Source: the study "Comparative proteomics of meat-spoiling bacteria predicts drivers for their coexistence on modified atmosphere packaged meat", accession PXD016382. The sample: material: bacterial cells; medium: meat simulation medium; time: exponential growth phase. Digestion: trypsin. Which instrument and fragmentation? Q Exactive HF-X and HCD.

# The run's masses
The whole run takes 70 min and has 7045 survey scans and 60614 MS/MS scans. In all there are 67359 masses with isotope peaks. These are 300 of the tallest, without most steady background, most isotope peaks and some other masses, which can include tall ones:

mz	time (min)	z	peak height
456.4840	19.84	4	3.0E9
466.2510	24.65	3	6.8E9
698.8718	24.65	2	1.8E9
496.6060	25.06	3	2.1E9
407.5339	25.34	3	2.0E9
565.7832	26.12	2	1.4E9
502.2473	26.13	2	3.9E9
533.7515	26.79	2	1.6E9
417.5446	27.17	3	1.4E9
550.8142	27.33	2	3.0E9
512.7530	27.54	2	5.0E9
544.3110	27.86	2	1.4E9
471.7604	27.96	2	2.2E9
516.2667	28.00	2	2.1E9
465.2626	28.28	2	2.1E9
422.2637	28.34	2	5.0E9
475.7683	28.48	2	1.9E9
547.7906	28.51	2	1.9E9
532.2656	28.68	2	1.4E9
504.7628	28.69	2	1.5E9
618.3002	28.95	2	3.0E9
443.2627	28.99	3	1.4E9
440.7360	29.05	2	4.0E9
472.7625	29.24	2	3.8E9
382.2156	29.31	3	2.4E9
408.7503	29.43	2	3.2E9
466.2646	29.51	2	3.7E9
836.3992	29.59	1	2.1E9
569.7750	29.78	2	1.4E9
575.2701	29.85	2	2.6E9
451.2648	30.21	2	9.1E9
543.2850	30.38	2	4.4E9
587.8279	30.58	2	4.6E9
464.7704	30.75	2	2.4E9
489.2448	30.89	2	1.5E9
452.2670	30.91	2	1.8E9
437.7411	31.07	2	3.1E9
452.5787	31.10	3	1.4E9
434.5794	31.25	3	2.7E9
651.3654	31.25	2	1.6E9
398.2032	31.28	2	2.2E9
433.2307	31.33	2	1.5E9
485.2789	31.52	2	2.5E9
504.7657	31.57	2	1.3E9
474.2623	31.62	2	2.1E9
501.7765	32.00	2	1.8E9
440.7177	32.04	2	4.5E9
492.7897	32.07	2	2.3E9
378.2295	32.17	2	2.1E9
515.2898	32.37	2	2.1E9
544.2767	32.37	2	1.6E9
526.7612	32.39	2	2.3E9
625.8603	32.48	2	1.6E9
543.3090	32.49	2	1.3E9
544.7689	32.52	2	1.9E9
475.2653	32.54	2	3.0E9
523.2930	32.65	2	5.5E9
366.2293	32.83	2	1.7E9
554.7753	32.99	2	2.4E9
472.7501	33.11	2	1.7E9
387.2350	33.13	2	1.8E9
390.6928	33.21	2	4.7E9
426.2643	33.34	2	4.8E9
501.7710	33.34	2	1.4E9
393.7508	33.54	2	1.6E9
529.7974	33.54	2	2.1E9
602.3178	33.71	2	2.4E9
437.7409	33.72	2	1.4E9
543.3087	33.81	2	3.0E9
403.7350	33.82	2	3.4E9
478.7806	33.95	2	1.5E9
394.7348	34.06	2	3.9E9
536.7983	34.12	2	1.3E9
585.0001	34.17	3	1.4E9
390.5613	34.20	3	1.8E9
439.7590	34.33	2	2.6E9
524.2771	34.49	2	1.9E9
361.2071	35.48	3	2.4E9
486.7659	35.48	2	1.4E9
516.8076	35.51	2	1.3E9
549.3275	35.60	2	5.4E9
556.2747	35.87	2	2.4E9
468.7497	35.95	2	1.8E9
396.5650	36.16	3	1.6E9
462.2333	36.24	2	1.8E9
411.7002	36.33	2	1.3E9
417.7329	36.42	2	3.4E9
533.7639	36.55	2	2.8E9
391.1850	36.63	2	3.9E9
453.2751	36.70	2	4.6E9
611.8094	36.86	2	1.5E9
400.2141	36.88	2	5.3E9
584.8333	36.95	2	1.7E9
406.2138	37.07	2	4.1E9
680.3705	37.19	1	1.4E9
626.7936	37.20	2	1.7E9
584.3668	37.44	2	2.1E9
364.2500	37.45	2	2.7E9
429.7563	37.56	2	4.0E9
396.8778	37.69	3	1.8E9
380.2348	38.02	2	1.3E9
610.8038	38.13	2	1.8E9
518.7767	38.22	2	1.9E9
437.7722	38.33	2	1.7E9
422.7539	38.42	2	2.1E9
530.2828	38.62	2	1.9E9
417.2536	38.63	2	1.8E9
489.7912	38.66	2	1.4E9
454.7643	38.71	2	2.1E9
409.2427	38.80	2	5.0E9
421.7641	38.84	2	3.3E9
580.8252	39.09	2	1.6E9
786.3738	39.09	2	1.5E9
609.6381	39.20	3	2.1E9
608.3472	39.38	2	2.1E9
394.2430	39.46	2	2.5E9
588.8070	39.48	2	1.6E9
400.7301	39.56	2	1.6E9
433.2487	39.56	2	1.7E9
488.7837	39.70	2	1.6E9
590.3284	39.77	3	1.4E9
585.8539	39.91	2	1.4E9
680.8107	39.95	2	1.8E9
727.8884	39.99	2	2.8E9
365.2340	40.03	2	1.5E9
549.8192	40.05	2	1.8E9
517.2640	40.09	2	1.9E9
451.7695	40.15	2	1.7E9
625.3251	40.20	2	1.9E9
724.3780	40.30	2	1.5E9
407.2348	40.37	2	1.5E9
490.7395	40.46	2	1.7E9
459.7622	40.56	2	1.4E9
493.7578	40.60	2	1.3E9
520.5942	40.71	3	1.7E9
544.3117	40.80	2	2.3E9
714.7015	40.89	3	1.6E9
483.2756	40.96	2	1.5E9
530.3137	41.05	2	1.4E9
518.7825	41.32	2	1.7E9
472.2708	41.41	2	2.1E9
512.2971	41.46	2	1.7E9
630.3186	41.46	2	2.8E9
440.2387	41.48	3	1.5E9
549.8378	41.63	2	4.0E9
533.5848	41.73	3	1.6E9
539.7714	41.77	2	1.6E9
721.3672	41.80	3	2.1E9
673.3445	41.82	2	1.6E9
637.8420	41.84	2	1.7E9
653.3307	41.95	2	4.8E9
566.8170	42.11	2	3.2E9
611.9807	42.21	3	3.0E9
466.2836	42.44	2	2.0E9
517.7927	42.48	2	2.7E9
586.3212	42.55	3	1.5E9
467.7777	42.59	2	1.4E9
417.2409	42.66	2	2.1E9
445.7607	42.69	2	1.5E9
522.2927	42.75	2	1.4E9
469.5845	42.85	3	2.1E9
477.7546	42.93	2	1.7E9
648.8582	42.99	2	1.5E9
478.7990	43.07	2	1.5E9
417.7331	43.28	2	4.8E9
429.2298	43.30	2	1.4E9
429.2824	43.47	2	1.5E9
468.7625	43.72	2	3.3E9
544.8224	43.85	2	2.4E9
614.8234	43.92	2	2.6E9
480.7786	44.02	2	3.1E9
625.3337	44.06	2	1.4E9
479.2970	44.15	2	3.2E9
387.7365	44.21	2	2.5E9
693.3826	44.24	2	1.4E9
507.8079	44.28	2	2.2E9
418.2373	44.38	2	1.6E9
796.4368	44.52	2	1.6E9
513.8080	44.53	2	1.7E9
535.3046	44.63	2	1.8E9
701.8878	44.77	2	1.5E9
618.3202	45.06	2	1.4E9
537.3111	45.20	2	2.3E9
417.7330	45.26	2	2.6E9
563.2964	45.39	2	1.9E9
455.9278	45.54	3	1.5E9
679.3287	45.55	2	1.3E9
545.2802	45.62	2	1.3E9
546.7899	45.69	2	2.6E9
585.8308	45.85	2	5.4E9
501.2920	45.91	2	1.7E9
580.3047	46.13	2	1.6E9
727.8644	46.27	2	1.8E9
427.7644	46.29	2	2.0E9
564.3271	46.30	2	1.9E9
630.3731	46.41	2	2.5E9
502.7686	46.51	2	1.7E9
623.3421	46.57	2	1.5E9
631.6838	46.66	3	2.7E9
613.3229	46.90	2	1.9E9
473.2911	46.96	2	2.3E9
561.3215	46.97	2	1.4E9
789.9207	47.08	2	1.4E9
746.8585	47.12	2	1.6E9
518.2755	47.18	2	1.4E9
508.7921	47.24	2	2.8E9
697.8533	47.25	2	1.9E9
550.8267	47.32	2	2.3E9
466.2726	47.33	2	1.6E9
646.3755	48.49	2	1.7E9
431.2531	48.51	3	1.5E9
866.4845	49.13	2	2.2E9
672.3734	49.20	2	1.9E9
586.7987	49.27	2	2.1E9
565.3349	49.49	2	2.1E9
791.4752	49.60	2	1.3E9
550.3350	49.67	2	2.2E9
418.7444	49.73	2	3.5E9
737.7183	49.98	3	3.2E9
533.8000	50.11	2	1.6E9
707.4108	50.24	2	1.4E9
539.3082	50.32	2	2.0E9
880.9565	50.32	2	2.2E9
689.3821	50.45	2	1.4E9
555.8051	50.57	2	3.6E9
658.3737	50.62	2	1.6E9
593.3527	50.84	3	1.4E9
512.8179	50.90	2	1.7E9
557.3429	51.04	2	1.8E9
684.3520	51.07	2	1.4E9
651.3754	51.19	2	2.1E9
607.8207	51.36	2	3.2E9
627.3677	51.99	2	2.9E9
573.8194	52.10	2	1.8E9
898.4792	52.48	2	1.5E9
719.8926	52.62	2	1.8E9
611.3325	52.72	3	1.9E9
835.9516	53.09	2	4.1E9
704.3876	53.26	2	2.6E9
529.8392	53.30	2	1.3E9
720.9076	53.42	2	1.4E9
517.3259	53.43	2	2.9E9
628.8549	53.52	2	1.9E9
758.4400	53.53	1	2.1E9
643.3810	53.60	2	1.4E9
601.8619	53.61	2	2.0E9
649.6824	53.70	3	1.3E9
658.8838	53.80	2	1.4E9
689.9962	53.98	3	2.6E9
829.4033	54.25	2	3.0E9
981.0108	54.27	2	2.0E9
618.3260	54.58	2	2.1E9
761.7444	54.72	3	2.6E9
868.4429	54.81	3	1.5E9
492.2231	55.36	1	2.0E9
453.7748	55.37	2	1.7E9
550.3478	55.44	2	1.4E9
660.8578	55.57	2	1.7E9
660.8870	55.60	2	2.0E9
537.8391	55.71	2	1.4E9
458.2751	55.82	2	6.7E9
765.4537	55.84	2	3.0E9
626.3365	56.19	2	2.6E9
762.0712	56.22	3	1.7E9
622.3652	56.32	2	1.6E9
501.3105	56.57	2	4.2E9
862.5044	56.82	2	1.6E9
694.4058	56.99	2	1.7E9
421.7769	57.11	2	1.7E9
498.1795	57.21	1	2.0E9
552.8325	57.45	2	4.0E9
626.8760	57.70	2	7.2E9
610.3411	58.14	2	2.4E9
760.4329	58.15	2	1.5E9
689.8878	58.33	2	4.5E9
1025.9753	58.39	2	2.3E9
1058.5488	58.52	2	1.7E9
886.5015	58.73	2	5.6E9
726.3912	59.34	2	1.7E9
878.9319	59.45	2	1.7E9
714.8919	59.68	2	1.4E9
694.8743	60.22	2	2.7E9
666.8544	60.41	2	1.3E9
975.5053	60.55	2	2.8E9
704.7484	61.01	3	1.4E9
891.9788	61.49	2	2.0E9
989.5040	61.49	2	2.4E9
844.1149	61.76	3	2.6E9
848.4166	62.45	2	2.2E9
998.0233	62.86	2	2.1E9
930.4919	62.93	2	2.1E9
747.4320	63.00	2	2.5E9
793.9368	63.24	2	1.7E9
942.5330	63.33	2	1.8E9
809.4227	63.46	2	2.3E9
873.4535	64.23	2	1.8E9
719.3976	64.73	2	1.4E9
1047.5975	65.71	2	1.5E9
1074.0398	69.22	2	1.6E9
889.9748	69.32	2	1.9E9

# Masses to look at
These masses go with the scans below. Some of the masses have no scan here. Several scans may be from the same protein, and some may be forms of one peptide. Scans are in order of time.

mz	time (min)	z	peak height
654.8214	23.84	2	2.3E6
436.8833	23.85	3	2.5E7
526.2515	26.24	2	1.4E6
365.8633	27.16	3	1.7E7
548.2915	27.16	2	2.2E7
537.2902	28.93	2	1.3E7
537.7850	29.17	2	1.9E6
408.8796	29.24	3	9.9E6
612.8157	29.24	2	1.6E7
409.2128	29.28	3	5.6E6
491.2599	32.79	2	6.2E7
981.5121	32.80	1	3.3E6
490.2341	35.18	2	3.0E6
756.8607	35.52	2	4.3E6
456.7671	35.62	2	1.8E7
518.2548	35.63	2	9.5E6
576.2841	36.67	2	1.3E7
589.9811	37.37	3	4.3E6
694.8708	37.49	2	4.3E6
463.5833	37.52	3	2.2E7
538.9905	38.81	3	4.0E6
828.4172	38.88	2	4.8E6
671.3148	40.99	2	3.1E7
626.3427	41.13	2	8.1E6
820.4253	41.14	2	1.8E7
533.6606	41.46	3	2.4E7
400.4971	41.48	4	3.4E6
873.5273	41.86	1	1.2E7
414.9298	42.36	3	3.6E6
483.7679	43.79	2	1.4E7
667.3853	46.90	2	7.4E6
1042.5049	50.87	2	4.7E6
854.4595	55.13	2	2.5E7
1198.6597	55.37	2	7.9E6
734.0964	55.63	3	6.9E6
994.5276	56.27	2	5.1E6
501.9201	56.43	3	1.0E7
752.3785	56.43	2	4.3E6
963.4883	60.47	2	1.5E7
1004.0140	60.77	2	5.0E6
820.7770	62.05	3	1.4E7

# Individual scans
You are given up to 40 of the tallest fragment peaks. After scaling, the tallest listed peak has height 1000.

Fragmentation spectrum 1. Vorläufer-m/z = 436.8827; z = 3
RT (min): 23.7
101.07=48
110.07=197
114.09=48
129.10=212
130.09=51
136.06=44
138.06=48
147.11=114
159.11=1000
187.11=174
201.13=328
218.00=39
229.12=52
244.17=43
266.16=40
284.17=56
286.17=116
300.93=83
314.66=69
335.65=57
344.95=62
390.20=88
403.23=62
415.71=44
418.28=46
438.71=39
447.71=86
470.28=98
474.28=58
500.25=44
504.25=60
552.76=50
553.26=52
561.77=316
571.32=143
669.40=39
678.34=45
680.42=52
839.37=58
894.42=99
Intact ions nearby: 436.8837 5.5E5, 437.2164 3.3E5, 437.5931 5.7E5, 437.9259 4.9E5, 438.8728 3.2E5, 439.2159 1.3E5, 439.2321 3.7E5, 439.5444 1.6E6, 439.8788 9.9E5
Marked peaks: 147.11 is y1, 284.17 is y2, 678.34 is y5, 390.20 is y6^2, 894.42 is y7, 447.71 is y7^2, 504.25 is y8^2, 561.77 is y9^2, 187.11 is b2, 129.10 is y1-H2O, 130.09 is y1-NH3, 266.16 is y2-H2O, 438.71 is y7-H2O^2, 552.76 is y9-H2O^2, 159.11 is a2, 201.13 is int. DI-CO, 229.12 is int. DI, 101.07 is Q immonium, 110.07 is H immonium, 553.26 is y9-H2O^2 isotope
Suggested sequence: SVDIDTHQEHK - near certain, 99%

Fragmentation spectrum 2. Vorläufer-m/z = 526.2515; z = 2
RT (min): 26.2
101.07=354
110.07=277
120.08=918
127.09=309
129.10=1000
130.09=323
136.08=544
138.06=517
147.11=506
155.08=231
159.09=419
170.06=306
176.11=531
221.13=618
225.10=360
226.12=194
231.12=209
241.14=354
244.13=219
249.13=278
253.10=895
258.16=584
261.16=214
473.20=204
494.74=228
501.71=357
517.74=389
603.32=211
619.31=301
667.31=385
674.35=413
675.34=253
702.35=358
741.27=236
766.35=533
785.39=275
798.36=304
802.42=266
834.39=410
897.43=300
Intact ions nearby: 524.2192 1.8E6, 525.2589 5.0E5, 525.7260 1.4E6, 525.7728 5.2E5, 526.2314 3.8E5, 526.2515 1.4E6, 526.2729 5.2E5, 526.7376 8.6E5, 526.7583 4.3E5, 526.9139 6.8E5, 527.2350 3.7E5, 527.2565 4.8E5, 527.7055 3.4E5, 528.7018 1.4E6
Marked peaks: 147.11 is y1, 619.31 is y6, 766.35 is y7, 129.10 is y1-H2O, 130.09 is y1-NH3, 258.16 is a2, 517.74 is precursor-NH3^2, 159.09 is W immonium
Suggested sequence: WVM[+15.9949]GEQSAK - very likely, 90%

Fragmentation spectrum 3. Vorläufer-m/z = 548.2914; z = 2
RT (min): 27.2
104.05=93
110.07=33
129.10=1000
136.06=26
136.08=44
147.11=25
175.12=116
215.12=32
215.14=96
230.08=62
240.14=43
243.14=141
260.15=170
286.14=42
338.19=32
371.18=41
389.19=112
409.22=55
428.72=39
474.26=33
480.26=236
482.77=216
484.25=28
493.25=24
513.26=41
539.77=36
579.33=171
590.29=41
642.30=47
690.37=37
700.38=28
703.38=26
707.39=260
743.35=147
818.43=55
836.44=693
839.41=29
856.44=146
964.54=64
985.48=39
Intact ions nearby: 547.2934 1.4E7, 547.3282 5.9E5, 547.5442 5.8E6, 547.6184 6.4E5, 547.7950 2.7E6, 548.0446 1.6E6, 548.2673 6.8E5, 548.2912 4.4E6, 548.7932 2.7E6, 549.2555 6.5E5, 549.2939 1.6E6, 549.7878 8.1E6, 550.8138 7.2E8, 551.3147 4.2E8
Marked peaks: 175.12 is y1, 338.19 is y2, 409.22 is y3, 480.26 is y4, 579.33 is y5, 707.39 is y6, 836.44 is y7, 964.54 is y8, 482.77 is y8^2, 260.15 is b2, 389.19 is b3, 690.37 is y6-NH3, 818.43 is y7-H2O, 474.26 is y8-NH3^2, 371.18 is b3-H2O, 539.77 is precursor-NH3^2, 104.05 is M immonium, 136.08 is Y immonium
Suggested sequence: MKEQVAAYR - near certain, 99%

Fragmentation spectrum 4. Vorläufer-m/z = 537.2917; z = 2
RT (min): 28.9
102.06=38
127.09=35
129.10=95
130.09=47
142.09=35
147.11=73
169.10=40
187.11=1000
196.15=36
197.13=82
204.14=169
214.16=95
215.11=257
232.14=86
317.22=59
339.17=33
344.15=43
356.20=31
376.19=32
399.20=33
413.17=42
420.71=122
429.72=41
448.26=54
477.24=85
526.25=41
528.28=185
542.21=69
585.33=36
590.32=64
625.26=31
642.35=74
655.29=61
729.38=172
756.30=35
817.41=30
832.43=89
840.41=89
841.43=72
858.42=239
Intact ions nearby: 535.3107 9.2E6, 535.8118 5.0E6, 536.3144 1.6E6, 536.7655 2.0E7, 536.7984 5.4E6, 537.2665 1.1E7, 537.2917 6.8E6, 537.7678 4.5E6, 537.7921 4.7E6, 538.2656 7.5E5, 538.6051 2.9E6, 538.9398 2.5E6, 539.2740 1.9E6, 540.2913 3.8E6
Marked peaks: 147.11 is y1, 376.19 is y3, 477.24 is y4, 590.32 is y5, 832.43 is y7, 356.20 is b3, 129.10 is y1-H2O, 130.09 is y1-NH3, 339.17 is b3-NH3, 214.16 is a2, 528.28 is precursor-H2O^2
Suggested sequence: QINQLTNDK - near certain, 99%
Likely also present: DVESGHMIGK, charge 2, m/z 536.77; its peaks: 204.14 is y2, 215.11 is b2, 317.22 is y3, 344.15 is b3, 448.26 is y4, 585.33 is y5, 625.26 is b6, 642.35 is y6, 729.38 is y7, 756.30 is b7, 858.42 is y8

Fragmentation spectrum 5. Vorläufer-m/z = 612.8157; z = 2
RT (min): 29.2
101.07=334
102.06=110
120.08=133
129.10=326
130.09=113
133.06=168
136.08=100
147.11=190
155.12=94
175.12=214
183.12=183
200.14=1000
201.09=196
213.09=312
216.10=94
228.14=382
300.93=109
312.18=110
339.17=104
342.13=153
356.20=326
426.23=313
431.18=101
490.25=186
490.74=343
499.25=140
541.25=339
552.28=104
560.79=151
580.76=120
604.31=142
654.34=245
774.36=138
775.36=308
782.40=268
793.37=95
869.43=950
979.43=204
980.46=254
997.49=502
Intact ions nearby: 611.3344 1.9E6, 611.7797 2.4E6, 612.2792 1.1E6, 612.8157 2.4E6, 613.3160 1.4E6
Marked peaks: 175.12 is y1, 312.18 is y2, 426.23 is y3, 541.25 is y4, 654.34 is y5, 782.40 is y6, 869.43 is y7, 997.49 is y8, 499.25 is y8^2, 228.14 is b2, 356.20 is b3, 980.46 is y8-NH3, 490.25 is y8-H2O^2, 490.74 is y8-NH3^2, 339.17 is b3-NH3, 200.14 is a2, 216.10 is int. QS, 101.07 is Q immonium
Suggested sequence: NLQSQIDNHR - near certain, 99%

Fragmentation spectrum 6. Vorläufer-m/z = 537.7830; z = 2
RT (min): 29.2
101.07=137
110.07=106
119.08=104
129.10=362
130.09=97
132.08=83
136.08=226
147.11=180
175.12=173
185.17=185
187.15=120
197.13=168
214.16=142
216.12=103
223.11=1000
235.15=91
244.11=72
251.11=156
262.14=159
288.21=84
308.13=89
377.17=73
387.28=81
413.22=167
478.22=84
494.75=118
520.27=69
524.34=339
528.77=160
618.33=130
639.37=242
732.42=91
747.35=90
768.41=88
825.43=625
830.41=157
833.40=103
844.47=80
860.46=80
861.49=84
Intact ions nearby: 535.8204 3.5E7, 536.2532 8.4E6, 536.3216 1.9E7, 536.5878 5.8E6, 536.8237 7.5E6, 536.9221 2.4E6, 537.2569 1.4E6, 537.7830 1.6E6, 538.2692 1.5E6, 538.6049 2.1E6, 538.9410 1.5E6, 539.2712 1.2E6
Against scan 4, the neutral mass is about 0.98 Da heavier. Recurring here: that scan's y1. Moved by the same mass: scan 4's y3 to 377.17, y4 to 478.22, y7 to 833.40.
Marked peaks: 147.11 is y1, 262.14 is y2, 377.17 is y3, 478.22 is y4, 833.40 is y7, 129.10 is y1-H2O, 130.09 is y1-NH3, 101.07 is a1, 214.16 is a2, 528.77 is precursor-H2O^2
Suggested sequence: QINQLTN[+0.9840]DK - very likely, 90%

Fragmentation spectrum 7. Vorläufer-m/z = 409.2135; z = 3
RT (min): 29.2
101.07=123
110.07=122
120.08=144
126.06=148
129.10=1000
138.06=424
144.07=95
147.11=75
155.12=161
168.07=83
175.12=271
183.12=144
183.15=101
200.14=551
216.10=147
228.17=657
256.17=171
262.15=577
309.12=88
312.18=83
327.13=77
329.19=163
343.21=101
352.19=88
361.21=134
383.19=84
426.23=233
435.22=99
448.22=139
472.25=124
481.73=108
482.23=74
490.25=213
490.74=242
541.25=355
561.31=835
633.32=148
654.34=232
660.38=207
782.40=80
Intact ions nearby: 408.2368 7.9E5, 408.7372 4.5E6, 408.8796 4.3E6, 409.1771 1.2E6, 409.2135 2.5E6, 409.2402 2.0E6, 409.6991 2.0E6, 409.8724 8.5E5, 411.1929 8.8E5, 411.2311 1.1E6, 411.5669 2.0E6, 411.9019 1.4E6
Marked peaks: 175.12 is y1, 312.18 is y2, 426.23 is y3, 541.25 is y4, 654.34 is y5, 782.40 is y6, 435.22 is y7^2, 383.19 is y6-NH3^2, 490.25 is y8-H2O^2, 490.74 is y8-NH3^2, 200.14 is a2, 329.19 is int. LQS, 101.07 is Q immonium, 110.07 is H immonium
Suggested sequence: NLQSQIDNHR as its M+1 isotope - near certain, 99%

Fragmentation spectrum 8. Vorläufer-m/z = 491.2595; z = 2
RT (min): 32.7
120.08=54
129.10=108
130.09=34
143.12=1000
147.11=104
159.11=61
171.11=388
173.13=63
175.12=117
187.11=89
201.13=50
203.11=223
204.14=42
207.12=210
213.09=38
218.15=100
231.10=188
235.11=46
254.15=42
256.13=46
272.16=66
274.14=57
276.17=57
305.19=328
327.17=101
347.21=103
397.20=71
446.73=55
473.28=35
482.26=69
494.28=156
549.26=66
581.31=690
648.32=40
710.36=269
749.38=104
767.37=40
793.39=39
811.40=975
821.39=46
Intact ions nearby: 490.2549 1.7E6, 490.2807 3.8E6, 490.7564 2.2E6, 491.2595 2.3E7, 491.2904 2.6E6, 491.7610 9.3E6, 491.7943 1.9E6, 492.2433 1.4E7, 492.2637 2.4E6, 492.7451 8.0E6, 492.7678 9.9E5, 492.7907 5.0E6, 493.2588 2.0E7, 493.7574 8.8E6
Marked peaks: 175.12 is y1, 276.17 is y2, 347.21 is y3, 494.28 is y4, 581.31 is y5, 710.36 is y6, 811.40 is y7, 171.11 is b2, 272.16 is b3, 793.39 is y7-H2O, 397.20 is y7-H2O^2, 446.73 is y8-H2O^2, 254.15 is b3-H2O, 143.12 is a2, 482.26 is precursor-H2O^2, 173.13 is int. VT-CO, 201.13 is int. VT, 203.11 is int. TE-CO, 207.12 is int. SF-CO, 213.09 is int. TE-H2O, 231.10 is int. TE, 235.11 is int. SF, 120.08 is F immonium
Suggested sequence: AVTESFATR - near certain, 99%

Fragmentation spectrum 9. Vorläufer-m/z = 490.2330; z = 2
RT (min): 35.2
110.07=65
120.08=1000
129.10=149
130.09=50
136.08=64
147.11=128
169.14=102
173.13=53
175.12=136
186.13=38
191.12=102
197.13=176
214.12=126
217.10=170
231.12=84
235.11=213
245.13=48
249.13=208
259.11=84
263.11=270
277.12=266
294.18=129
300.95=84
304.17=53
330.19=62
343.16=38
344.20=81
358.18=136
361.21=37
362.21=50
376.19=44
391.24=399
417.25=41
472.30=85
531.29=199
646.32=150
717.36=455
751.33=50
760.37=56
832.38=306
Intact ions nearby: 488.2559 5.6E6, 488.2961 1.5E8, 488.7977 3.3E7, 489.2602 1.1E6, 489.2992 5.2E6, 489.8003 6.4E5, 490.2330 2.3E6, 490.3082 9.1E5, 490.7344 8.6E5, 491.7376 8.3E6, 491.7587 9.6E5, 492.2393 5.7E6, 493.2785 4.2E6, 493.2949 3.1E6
Marked peaks: 175.12 is y1, 304.17 is y2, 417.25 is y3, 531.29 is y4, 646.32 is y5, 717.36 is y6, 832.38 is y7, 263.11 is b2, 235.11 is a2, 343.16 is int. DNI, 120.08 is F immonium
Suggested sequence: FDADNIER - near certain, 99%

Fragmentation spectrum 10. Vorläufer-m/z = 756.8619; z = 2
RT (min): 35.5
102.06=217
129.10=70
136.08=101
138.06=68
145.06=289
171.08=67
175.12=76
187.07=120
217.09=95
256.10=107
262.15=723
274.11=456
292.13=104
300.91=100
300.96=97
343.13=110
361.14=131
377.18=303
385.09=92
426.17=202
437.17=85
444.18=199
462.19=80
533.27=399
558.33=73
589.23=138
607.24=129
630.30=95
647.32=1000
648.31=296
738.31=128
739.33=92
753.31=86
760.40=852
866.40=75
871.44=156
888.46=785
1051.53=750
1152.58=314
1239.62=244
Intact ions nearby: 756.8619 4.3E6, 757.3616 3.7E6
Marked peaks: 175.12 is y1, 262.15 is y2, 377.18 is y3, 533.27 is y5, 647.32 is y6, 760.40 is y7, 888.46 is y8, 1051.53 is y9, 1152.58 is y10, 1239.62 is y11, 145.06 is b2, 274.11 is b3, 361.14 is b4, 462.19 is b5, 753.31 is b7, 866.40 is b8, 630.30 is y6-NH3, 871.44 is y8-NH3, 256.10 is b3-H2O, 343.13 is b4-H2O, 444.18 is b5-H2O, 607.24 is b6-H2O, 187.07 is int. GE, 217.09 is int. ES, 292.13 is int. YQ, 102.06 is E immonium, 136.08 is Y immonium
Suggested sequence: SGESTYQINGVDSR - near certain, 99%

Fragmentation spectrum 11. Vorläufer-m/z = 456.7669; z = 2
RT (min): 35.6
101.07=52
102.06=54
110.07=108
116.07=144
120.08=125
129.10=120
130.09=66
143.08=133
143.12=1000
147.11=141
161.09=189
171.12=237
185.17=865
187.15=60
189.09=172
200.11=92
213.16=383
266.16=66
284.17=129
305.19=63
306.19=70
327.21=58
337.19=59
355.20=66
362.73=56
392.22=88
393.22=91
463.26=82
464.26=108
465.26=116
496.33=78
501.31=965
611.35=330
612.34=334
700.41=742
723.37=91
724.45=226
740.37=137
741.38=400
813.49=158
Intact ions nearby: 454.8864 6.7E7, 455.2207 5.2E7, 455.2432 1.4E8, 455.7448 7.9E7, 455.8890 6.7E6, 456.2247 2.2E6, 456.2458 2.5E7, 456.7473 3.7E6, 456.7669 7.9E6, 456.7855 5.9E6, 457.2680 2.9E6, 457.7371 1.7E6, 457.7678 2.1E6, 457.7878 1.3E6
Marked peaks: 147.11 is y1, 284.17 is y2, 496.33 is y4, 611.35 is y5, 306.19 is y5^2, 724.45 is y6, 362.73 is y6^2, 189.09 is b2, 129.10 is y1-H2O, 130.09 is y1-NH3, 266.16 is y2-H2O, 161.09 is a2, 110.07 is H immonium
Suggested sequence: STLDVLHK - near certain, 99%

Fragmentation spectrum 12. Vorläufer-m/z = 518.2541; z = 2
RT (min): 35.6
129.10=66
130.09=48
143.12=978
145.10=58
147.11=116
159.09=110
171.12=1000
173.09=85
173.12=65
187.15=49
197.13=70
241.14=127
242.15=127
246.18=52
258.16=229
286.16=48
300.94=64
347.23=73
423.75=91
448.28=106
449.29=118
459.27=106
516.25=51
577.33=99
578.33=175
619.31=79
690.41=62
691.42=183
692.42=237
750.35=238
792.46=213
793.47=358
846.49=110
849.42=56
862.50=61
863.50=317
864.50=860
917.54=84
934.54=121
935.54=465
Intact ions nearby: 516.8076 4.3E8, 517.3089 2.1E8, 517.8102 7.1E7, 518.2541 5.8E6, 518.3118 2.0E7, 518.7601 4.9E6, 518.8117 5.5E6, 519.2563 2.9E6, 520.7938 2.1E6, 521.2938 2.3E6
Relative to scan 2, the neutral mass is about 15.99 Da lighter. Shared peaks include scan 2's y1 and y6. Moved by the same mass: that scan's y7 to 750.35.
Marked peaks: 147.11 is y1, 619.31 is y6, 750.35 is y7, 849.42 is y8, 286.16 is b2, 129.10 is y1-H2O, 130.09 is y1-NH3, 258.16 is a2, 159.09 is W immonium
Suggested sequence: WVMGEQSAK - very likely, 90%
Likely also present: VAATLETTVK, charge 2, m/z 516.81; its peaks: 171.12 is b2, 242.15 is b3, 246.18 is y2, 347.23 is y3, 448.28 is y4, 577.33 is y5, 690.41 is y6, 862.50 is y8

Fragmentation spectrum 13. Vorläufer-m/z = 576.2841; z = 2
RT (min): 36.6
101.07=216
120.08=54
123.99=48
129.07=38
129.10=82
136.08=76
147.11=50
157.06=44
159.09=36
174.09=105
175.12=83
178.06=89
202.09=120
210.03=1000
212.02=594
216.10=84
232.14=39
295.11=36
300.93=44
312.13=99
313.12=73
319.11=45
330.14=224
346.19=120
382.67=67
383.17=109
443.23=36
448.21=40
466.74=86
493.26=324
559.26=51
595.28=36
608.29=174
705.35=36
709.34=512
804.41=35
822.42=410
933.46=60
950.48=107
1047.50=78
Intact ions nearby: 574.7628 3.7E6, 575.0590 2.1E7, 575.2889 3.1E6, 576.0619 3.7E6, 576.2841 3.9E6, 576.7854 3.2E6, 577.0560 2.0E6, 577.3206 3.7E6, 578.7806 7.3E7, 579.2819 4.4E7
Marked peaks: 175.12 is y1, 346.19 is y3, 493.26 is y4, 608.29 is y5, 709.34 is y6, 822.42 is y7, 950.48 is y8, 202.09 is b2, 330.14 is b3, 443.23 is b4, 804.41 is y7-H2O, 933.46 is y8-NH3, 466.74 is y8-H2O^2, 312.13 is b3-H2O, 313.12 is b3-NH3, 174.09 is a2, 216.10 is int. SQ, 101.07 is Q immonium, 120.08 is F immonium
Suggested sequence: NSQLTDFGNR - near certain, 99%

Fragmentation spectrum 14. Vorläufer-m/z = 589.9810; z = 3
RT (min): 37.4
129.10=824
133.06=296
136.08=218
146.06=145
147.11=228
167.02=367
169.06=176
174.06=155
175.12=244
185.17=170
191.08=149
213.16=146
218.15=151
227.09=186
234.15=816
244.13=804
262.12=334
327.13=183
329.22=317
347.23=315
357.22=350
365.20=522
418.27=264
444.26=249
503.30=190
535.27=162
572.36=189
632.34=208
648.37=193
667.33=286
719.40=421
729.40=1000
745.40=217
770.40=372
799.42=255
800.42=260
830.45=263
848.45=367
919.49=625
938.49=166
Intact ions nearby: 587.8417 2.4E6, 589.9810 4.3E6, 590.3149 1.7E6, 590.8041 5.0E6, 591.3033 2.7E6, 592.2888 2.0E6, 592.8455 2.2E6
Marked peaks: 175.12 is y1, 503.30 is y4, 632.34 is y5, 729.40 is y6, 365.20 is y6^2, 830.45 is y7, 770.40 is b7, 938.49 is b9, 327.13 is int. PND
Suggested sequence: KIMAPNDPATPENTLR - very likely, 90%

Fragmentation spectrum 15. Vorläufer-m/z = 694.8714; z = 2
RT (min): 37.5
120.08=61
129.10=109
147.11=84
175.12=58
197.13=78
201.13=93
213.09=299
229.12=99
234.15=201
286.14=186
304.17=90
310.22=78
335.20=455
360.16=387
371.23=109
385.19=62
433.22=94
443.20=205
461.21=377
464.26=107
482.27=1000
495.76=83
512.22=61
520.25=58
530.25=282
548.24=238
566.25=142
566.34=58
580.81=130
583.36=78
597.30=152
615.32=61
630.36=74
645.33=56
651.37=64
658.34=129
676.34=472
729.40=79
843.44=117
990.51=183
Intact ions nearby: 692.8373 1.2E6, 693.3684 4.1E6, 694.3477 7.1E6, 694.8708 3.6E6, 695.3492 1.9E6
Marked peaks: 175.12 is y1, 304.17 is y2, 729.40 is y6, 843.44 is y7, 990.51 is y8, 495.76 is y8^2, 580.81 is y10^2, 645.33 is y11^2, 229.12 is b2, 286.14 is b3, 201.13 is a2, 120.08 is F immonium
Suggested sequence: VEGIFNAKPEER - near certain, 99%

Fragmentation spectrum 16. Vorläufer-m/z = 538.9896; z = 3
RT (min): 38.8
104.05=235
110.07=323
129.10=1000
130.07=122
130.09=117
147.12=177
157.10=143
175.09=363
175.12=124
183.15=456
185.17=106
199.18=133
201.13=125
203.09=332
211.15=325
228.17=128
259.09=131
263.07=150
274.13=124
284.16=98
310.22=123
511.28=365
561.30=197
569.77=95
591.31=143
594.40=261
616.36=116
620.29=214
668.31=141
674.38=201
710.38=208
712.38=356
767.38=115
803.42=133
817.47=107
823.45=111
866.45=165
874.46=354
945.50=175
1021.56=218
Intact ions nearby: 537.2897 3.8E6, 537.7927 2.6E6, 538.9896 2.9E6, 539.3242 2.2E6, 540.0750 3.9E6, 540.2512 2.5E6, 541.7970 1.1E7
Marked peaks: 147.12 is y1, 710.38 is y5, 823.45 is y6, 1021.56 is y8, 511.28 is y8^2, 616.36 is y10^2, 157.10 is b2, 594.40 is b6, 130.09 is y1-NH3, 129.10 is a2, 228.17 is a3, 104.05 is M immonium
Suggested sequence: GVVKPIPTLYRPM[+15.9949]K - very likely, 90%

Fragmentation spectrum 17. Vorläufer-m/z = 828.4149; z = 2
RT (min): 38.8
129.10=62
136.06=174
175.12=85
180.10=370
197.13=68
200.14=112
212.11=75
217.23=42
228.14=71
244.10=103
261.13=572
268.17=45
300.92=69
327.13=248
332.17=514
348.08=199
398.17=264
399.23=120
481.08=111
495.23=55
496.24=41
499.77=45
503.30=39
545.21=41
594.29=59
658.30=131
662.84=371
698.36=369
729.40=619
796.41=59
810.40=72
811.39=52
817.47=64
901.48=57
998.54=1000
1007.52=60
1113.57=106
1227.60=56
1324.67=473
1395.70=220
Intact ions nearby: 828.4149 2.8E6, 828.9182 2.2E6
Relative to scan 14, this peptide measures about 112.11 Da lighter. The peaks in common include scan 14's y1, y4 and y6. Moved by the same mass: that scan's b7 to 658.30 (b6 here).
Marked peaks: 175.12 is y1, 503.30 is y4, 729.40 is y6, 901.48 is y8, 998.54 is y9, 499.77 is y9^2, 1113.57 is y10, 1227.60 is y11, 1324.67 is y12, 662.84 is y12^2, 1395.70 is y13, 698.36 is y13^2, 261.13 is b2, 332.17 is b3, 658.30 is b6, 197.13 is b2-CH4SO, 268.17 is b3-CH4SO, 594.29 is b6-CH4SO, 212.11 is int. PN, 327.13 is int. PND, 398.17 is int. APND
Suggested sequence: IM[+15.9949]APNDPATPENTLR - near certain, 99%

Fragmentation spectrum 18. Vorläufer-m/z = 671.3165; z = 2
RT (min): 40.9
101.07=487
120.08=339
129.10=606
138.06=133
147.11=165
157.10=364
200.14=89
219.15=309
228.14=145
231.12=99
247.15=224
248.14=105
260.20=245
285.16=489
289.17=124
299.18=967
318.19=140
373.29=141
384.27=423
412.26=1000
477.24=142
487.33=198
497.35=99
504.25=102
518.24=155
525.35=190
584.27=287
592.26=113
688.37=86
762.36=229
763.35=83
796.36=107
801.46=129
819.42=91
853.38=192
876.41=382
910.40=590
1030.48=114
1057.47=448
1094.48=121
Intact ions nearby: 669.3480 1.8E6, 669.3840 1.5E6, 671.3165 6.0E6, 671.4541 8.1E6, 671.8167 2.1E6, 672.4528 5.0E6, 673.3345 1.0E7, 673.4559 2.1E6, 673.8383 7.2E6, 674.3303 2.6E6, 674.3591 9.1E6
Marked peaks: 147.11 is y1, 477.24 is y4, 592.26 is y5, 796.36 is y7, 853.38 is y8, 910.40 is y9, 1057.47 is y10, 157.10 is b2, 285.16 is b3, 584.27 is y11-H2O^2, 129.10 is a2, 101.07 is Q immonium, 120.08 is F immonium
Suggested sequence: GVQFGGGFDNSEK - near certain, 99%

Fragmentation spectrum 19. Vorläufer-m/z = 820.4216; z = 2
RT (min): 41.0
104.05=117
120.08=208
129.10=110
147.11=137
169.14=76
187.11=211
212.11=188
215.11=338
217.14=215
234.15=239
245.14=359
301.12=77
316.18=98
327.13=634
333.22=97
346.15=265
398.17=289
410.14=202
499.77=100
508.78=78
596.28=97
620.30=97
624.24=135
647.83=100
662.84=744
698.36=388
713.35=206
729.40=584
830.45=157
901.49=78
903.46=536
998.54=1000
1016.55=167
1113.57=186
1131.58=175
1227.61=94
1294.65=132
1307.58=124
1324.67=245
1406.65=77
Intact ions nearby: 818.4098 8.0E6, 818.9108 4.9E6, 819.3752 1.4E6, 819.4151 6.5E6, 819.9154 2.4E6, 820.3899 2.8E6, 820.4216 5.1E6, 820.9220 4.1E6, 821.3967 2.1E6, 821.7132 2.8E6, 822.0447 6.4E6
Compared with scan 17, the neutral mass is about 15.99 Da lighter. Recurring here: scan 17's y8, y9, y9^2, y10, y11, y12, y12^2 and y13^2. Moved by the same mass: that scan's b3 to 316.18.
Marked peaks: 729.40 is y6, 830.45 is y7, 901.49 is y8, 998.54 is y9, 499.77 is y9^2, 1113.57 is y10, 1227.61 is y11, 1324.67 is y12, 662.84 is y12^2, 698.36 is y13^2, 245.14 is b2, 316.18 is b3, 217.14 is a2, 212.11 is int. PN, 327.13 is int. PND, 398.17 is int. APND, 596.28 is int. PNDPAT, 104.05 is M immonium
Suggested sequence: IMAPNDPATPENTLR - near certain, 99%
Likely also present: DVMYDIPSRDDVSK, charge 2, m/z 820.40; its peaks: 147.11 is y1, 215.11 is b2, 234.15 is y2, 333.22 is y3, 346.15 is b3, 624.24 is b5, 903.46 is y8, 1016.55 is y9, 1131.58 is y10, 1294.65 is y11, 1307.58 is b11, 1406.65 is b12

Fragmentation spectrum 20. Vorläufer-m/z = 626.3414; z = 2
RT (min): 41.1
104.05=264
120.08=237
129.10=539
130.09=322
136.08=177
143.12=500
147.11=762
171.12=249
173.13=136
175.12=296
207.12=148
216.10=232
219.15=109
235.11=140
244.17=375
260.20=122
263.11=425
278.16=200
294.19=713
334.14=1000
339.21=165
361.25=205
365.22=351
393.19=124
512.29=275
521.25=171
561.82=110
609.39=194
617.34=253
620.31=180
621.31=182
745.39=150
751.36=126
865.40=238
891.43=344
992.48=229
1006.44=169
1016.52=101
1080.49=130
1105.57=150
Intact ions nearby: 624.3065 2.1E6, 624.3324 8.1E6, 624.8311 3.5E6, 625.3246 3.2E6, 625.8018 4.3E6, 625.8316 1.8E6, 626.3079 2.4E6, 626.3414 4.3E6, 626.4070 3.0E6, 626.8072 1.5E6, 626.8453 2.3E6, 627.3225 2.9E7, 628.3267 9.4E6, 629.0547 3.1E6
Marked peaks: 147.11 is y1, 260.20 is y2, 361.25 is y3, 561.82 is y9^2, 891.43 is b7, 992.48 is b8, 1105.57 is b9, 129.10 is y1-H2O, 130.09 is y1-NH3, 617.34 is precursor-H2O^2, 120.08 is F immonium
Suggested sequence: ERFETLDTLK - very likely, 90%
Likely also present: GLSQNMVQDMK, charge 2, m/z 625.81; its peaks: 171.12 is b2, 278.16 is y2, 393.19 is y3, 521.25 is y4, 620.31 is y5, 751.36 is y6, 865.40 is y7, 1080.49 is y9

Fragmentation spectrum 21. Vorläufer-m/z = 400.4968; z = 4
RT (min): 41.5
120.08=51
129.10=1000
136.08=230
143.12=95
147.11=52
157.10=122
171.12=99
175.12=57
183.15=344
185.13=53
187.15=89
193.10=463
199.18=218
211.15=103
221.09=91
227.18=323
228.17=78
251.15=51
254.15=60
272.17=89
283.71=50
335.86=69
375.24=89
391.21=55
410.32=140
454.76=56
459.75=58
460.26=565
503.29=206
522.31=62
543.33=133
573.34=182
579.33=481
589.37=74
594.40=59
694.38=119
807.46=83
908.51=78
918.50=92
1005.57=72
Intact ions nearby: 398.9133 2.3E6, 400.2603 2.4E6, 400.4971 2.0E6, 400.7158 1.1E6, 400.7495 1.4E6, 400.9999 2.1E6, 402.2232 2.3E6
Against scan 16, the neutral mass is about 15.99 Da lighter. Recurring here: that scan's b2, b6 and y1. Shifted by that mass, divided by the ion's charge: scan 16's y5 to 694.38, y6 to 807.46, y8 to 1005.57, y8^2 to 503.29.
Marked peaks: 147.11 is y1, 694.38 is y5, 807.46 is y6, 908.51 is y7, 454.76 is y7^2, 1005.57 is y8, 503.29 is y8^2, 335.86 is y8^3, 157.10 is b2, 594.40 is b6, 129.10 is a2, 228.17 is a3, 136.08 is Y immonium
Suggested sequence: GVVKPIPTLYRPMK - very likely, 90%

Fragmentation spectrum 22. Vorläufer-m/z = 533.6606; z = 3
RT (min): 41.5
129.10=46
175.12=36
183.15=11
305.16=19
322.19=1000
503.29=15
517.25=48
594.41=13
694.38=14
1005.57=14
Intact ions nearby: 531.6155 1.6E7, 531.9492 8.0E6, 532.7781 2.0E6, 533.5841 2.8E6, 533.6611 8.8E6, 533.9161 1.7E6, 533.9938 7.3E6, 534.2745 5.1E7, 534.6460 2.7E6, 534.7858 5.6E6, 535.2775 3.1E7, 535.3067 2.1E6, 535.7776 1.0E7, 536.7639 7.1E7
Same neutral mass as scan 21, at another charge and at about the same time. The peaks in common include scan 21's b6, y5, y8 and y8^2.
Marked peaks: 694.38 is y5, 1005.57 is y8, 503.29 is y8^2, 594.41 is b6, 129.10 is a2
Suggested sequence: GVVKPIPTLYRPMK - toss-up, 60%

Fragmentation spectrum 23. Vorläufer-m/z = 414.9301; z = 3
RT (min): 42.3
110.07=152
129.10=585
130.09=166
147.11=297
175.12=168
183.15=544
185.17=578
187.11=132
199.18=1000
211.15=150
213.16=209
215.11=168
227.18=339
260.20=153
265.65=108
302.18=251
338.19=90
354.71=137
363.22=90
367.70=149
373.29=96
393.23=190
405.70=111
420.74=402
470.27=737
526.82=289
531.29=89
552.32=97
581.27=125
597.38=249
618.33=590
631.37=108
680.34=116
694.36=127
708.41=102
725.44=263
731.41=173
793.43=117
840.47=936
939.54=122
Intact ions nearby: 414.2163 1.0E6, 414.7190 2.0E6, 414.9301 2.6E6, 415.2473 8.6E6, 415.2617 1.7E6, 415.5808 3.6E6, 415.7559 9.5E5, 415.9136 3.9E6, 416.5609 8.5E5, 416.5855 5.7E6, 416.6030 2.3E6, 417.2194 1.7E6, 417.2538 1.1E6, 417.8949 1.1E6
Marked peaks: 175.12 is y1, 338.19 is y2, 552.32 is y4, 631.37 is y5-H2O, 129.10 is a2
Suggested sequence: GVVKPIPTLYR - toss-up, 45%

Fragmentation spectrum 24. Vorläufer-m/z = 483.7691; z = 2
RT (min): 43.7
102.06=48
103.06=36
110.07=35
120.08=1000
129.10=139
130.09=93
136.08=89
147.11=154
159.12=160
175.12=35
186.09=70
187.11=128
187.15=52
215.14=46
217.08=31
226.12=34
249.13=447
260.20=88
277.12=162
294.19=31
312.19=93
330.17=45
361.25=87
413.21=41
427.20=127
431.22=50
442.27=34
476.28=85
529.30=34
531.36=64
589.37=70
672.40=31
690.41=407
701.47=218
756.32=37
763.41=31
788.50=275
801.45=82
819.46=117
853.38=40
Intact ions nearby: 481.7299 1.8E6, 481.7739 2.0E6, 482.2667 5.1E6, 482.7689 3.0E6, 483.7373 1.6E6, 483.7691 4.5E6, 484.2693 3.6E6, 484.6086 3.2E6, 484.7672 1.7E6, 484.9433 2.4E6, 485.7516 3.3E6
Against scan 20, this peptide measures about 285.14 Da lighter. Recurring here: scan 20's y1, y2 and y3.
Marked peaks: 147.11 is y1, 260.20 is y2, 361.25 is y3, 476.28 is y4, 589.37 is y5, 690.41 is y6, 819.46 is y7, 277.12 is b2, 129.10 is y1-H2O, 130.09 is y1-NH3, 672.40 is y6-H2O, 801.45 is y7-H2O, 249.13 is a2, 187.15 is int. TL-CO, 215.14 is int. TL, 217.08 is int. DT, 330.17 is int. TLD, 431.22 is int. TLDT, 102.06 is E immonium, 120.08 is F immonium
Suggested sequence: FETLDTLK - near certain, 99%

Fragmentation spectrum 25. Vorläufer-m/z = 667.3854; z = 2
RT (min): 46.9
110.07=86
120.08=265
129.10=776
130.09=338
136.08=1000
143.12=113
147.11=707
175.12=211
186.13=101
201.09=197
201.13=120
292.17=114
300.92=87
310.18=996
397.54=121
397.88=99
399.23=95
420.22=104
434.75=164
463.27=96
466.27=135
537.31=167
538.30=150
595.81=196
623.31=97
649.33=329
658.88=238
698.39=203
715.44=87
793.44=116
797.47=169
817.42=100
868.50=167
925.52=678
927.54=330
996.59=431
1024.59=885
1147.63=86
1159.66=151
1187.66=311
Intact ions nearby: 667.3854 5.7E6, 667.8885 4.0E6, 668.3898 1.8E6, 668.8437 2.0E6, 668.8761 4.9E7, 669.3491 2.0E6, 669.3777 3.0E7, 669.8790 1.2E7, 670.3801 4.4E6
Marked peaks: 147.11 is y1, 310.18 is y2, 466.27 is y4, 537.31 is y5, 698.39 is b6, 797.47 is b7, 399.23 is b7^2, 868.50 is b8, 434.75 is b8^2, 925.52 is b9, 463.27 is b9^2, 1024.59 is b10, 1187.66 is b11, 129.10 is y1-H2O, 130.09 is y1-NH3, 292.17 is y2-H2O, 996.59 is a10, 1159.66 is a11, 658.88 is precursor-NH3^2, 136.08 is Y immonium
Suggested sequence: RGIIEEVAGVYK - near certain, 99%

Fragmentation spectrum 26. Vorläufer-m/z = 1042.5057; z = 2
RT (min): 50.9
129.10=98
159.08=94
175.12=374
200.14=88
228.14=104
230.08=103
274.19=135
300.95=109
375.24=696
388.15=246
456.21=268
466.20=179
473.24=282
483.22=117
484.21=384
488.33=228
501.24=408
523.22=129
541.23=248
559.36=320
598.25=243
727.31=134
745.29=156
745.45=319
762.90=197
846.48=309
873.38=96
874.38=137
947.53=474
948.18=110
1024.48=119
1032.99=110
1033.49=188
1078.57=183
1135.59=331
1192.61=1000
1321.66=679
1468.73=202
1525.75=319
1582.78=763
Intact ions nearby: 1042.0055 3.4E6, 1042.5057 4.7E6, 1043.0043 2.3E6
Marked peaks: 175.12 is y1, 274.19 is y2, 375.24 is y3, 488.33 is y4, 559.36 is y5, 846.48 is y8, 947.53 is y9, 1078.57 is y10, 1135.59 is y11, 1192.61 is y12, 1321.66 is y13, 1468.73 is y14, 1525.75 is y15, 1582.78 is y16, 159.08 is b2, 388.15 is b4, 501.24 is b5, 483.22 is b5-H2O, 484.21 is b5-NH3, 541.23 is b6-NH3, 598.25 is b7-NH3, 873.38 is b9-H2O, 874.38 is b9-NH3, 473.24 is a5, 1032.99 is precursor-H2O^2, 1033.49 is precursor-NH3^2, 200.14 is int. NL-CO, 228.14 is int. NL, 230.08 is int. DN
Suggested sequence: GTDNLGGFEGGMTTGEAITVR as its M+1 isotope - near certain, 99%

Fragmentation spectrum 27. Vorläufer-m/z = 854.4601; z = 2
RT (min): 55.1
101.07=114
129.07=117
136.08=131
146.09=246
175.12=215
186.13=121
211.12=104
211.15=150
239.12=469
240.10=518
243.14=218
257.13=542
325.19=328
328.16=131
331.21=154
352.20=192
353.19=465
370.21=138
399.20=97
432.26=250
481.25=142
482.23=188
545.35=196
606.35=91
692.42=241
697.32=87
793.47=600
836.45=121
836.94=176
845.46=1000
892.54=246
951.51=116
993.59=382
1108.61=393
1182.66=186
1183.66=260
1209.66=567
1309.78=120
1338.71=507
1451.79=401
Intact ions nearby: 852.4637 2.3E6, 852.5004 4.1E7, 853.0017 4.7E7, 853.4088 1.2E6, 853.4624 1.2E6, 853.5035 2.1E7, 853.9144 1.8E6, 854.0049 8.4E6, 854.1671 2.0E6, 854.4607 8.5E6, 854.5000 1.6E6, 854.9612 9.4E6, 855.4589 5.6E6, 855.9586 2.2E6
Marked peaks: 175.12 is y1, 331.21 is y3, 432.26 is y4, 545.35 is y5, 692.42 is y6, 793.47 is y7, 892.54 is y8, 993.59 is y9, 1108.61 is y10, 1209.66 is y11, 1338.71 is y12, 1451.79 is y13, 257.13 is b2, 370.21 is b3, 239.12 is b2-H2O, 240.10 is b2-NH3, 352.20 is b3-H2O, 353.19 is b3-NH3, 481.25 is b4-H2O, 482.23 is b4-NH3, 697.32 is b6-H2O, 101.07 is a1, 845.46 is precursor-H2O^2, 243.14 is int. IE
Suggested sequence: QQIETDTVTFLTGVR - near certain, 99%

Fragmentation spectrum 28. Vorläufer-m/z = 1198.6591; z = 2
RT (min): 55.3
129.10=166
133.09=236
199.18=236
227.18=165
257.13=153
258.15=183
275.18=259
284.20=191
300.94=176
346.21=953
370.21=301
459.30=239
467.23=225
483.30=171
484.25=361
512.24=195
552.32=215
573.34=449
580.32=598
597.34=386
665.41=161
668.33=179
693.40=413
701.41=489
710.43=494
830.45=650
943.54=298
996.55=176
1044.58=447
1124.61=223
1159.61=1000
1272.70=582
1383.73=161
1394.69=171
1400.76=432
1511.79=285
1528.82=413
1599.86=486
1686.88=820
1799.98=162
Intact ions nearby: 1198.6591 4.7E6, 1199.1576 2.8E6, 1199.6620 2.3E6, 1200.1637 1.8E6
Marked peaks: 275.18 is y2, 346.21 is y3, 459.30 is y4, 573.34 is y5, 701.41 is y6, 830.45 is y7, 943.54 is y8, 1044.58 is y9, 1159.61 is y10, 1272.70 is y11, 1400.76 is y12, 1528.82 is y13, 1599.86 is y14, 1686.88 is y15, 1799.98 is y16, 227.18 is b2, 284.20 is b3, 483.30 is b5, 597.34 is b6, 710.43 is b7, 996.55 is b10, 1124.61 is b11, 129.10 is y1-H2O, 258.15 is y2-NH3, 1383.73 is y12-NH3, 1511.79 is y13-NH3, 580.32 is b6-NH3, 693.40 is b7-NH3, 199.18 is a2, 257.13 is int. QQ, 370.21 is int. QQI
Suggested sequence: LIGAQNLSAQQIDTLEQNIAQK - near certain, 99%

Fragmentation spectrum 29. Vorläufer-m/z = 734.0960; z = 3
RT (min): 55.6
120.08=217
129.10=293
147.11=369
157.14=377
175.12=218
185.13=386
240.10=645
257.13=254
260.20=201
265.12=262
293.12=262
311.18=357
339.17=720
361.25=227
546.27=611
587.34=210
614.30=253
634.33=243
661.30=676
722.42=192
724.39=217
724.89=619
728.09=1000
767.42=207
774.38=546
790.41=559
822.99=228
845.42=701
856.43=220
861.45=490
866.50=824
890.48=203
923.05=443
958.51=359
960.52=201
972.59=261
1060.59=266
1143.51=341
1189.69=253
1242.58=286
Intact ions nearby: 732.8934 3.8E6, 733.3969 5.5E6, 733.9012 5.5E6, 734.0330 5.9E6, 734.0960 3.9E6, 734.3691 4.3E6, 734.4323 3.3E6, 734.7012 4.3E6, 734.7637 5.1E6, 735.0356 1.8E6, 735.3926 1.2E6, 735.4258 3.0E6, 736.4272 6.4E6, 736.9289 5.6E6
Marked peaks: 147.11 is y1, 260.20 is y2, 361.25 is y3, 1189.69 is y10, 822.99 is y14^2, 866.50 is y15^2, 923.05 is y16^2, 972.59 is y17^2, 257.13 is b2, 129.10 is y1-H2O, 240.10 is b2-NH3, 339.17 is b3-NH3, 767.42 is b7-H2O, 728.09 is precursor-H2O^3
Suggested sequence: QQVLSTQLLDEKETLLTLK - very likely, 90%

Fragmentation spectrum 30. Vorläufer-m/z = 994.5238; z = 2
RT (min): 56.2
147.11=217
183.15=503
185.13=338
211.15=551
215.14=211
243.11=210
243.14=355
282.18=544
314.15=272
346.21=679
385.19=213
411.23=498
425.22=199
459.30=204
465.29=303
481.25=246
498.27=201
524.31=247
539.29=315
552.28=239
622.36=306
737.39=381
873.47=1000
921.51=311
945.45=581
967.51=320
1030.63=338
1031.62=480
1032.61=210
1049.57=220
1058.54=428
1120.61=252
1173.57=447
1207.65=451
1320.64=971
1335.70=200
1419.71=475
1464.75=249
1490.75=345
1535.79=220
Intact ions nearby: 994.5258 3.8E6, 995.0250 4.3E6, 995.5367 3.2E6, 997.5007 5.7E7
Marked peaks: 147.11 is y1, 346.21 is y3, 459.30 is y4, 622.36 is y5, 737.39 is y6, 921.51 is y8, 1049.57 is y9, 1120.61 is y10, 1207.65 is y11, 1335.70 is y12, 1464.75 is y13, 1535.79 is y14, 873.47 is y16^2, 243.14 is b2, 524.31 is b5, 215.14 is a2, 282.18 is int. PLA, 411.23 is int. EPLA, 539.29 is int. PLAEQ
Suggested sequence: IEPLAEQSAQAIDYIAQK - very likely, 90%

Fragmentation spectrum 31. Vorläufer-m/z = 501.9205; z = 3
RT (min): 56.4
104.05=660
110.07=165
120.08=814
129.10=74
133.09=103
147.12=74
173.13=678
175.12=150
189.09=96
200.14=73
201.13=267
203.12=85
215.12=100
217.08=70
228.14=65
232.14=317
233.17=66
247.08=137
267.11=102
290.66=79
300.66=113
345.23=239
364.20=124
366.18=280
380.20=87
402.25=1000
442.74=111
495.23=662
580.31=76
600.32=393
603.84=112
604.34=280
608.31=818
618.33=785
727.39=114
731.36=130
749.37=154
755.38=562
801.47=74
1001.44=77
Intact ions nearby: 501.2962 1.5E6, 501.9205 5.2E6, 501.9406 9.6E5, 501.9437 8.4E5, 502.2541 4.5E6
Marked peaks: 175.12 is y1, 232.14 is y2, 345.23 is y3, 402.25 is y4, 618.33 is y6, 749.37 is y7, 380.20 is y10^3, 366.18 is b3, 495.23 is b4, 608.31 is b5, 755.38 is b6, 1001.44 is b8, 215.12 is y2-NH3, 600.32 is y6-H2O, 300.66 is y6-H2O^2, 731.36 is y7-H2O, 201.13 is a2, 580.31 is a5, 727.39 is a6, 189.09 is int. DT-CO, 217.08 is int. DT, 228.14 is int. GLG, 247.08 is int. MD, 267.11 is int. HE, 104.05 is M immonium, 110.07 is H immonium, 120.08 is F immonium
Suggested sequence: DIHELFMDTGLGR - near certain, 99%

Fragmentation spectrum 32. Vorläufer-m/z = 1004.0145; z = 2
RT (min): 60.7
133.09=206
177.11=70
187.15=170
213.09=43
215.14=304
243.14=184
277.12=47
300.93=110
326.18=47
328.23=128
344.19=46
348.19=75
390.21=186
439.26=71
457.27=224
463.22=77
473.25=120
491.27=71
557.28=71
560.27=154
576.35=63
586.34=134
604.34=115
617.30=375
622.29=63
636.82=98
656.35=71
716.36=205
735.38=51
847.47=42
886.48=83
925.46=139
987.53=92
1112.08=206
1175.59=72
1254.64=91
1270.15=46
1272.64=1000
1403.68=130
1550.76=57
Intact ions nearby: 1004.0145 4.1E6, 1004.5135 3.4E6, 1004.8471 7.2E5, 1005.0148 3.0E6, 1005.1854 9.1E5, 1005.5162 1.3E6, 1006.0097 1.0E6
Marked peaks: 348.19 is y4, 463.22 is y5, 560.27 is y6, 617.30 is y7, 716.36 is y8, 886.48 is y10, 987.53 is y11, 1175.59 is y13, 1272.64 is y14, 636.82 is y14^2, 1403.68 is y15, 1550.76 is y16, 215.14 is b2, 328.23 is b3, 457.27 is b4, 604.34 is b5, 735.38 is b6, 1254.64 is y14-H2O, 439.26 is b4-H2O, 586.34 is b5-H2O, 187.15 is a2, 213.09 is int. PN[+0.9840], 243.14 is int. IE, 277.12 is int. EF, 390.21 is int. IEF, 557.28 is int. PGMTGI
Suggested sequence: TIIEFMPGMTGIVGPN[+0.9840]GSGK - near certain, 98%

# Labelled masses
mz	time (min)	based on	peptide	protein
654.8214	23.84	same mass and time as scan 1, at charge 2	SVDIDTHQEHK	aroC
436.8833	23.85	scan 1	SVDIDTHQEHK	aroC
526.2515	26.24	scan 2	WVM[+15.9949]GEQSAK	smc
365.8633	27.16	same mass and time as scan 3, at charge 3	MKEQVAAYR	aroC
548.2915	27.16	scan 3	MKEQVAAYR	aroC
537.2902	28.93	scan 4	QINQLTNDK	smc
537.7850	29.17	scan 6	QINQLTN[+0.9840]DK	smc
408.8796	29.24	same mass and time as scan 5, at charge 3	NLQSQIDNHR	smc
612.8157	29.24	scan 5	NLQSQIDNHR	smc
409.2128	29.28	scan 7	NLQSQIDNHR as its M+1 isotope	smc
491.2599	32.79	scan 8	AVTESFATR	aroC
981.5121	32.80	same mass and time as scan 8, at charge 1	AVTESFATR	aroC
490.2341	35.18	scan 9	FDADNIER	aroC
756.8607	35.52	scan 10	SGESTYQINGVDSR	smc
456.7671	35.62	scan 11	STLDVLHK	smc
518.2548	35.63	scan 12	WVMGEQSAK	smc
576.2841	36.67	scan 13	NSQLTDFGNR	smc
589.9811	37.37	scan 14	KIMAPNDPATPENTLR	aroC
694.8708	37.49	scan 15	VEGIFNAKPEER	smc
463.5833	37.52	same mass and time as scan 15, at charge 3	VEGIFNAKPEER	smc
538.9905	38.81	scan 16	GVVKPIPTLYRPM[+15.9949]K	aroC
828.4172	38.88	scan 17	IM[+15.9949]APNDPATPENTLR	aroC
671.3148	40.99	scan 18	GVQFGGGFDNSEK	aroC
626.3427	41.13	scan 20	ERFETLDTLK	smc
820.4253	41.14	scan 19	IMAPNDPATPENTLR	aroC
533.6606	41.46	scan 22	GVVKPIPTLYRPMK (uncertain)	aroC, if the peptide is right
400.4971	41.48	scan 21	GVVKPIPTLYRPMK	aroC
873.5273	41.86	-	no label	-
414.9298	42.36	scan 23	GVVKPIPTLYR (only a guess)	aroC, if the peptide is right
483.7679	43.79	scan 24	FETLDTLK	smc
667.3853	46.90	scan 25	RGIIEEVAGVYK	smc
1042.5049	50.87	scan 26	GTDNLGGFEGGMTTGEAITVR as its M+1 isotope	aroC
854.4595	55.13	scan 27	QQIETDTVTFLTGVR	aroC
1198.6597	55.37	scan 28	LIGAQNLSAQQIDTLEQNIAQK	smc
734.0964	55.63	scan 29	QQVLSTQLLDEKETLLTLK	smc
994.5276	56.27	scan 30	IEPLAEQSAQAIDYIAQK	smc
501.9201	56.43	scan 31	DIHELFMDTGLGR	smc
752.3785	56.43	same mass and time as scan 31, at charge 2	DIHELFMDTGLGR	smc
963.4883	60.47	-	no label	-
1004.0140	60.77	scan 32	TIIEFMPGMTGIVGPN[+0.9840]GSGK	smc
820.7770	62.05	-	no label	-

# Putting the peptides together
- Scans 1, 3, 8, 9, 14, 16, 17, 18, 19, 21, 26 and 27: 10 peptides of Chorismate synthase (aroC, A0ABM9V1U7). These scans cover residues 49-63, 86-101, 186-194, 259-271, 291-336 and 370-386 of its 392 residues. Scans 22 and 23 may belong here too.
- Scans 2, 4, 5, 6, 7, 10, 11, 12, 13, 15, 20, 24, 25, 28, 29, 30, 31 and 32: 15 peptides of Chromosome partition protein Smc (smc, A0A9Q3SZ95). These scans cover residues 18-37, 46-54, 107-120, 123-135, 146-169, 202-229, 260-267, 300-331, 338-346, 374-383 and 414-432 of its 1184 residues.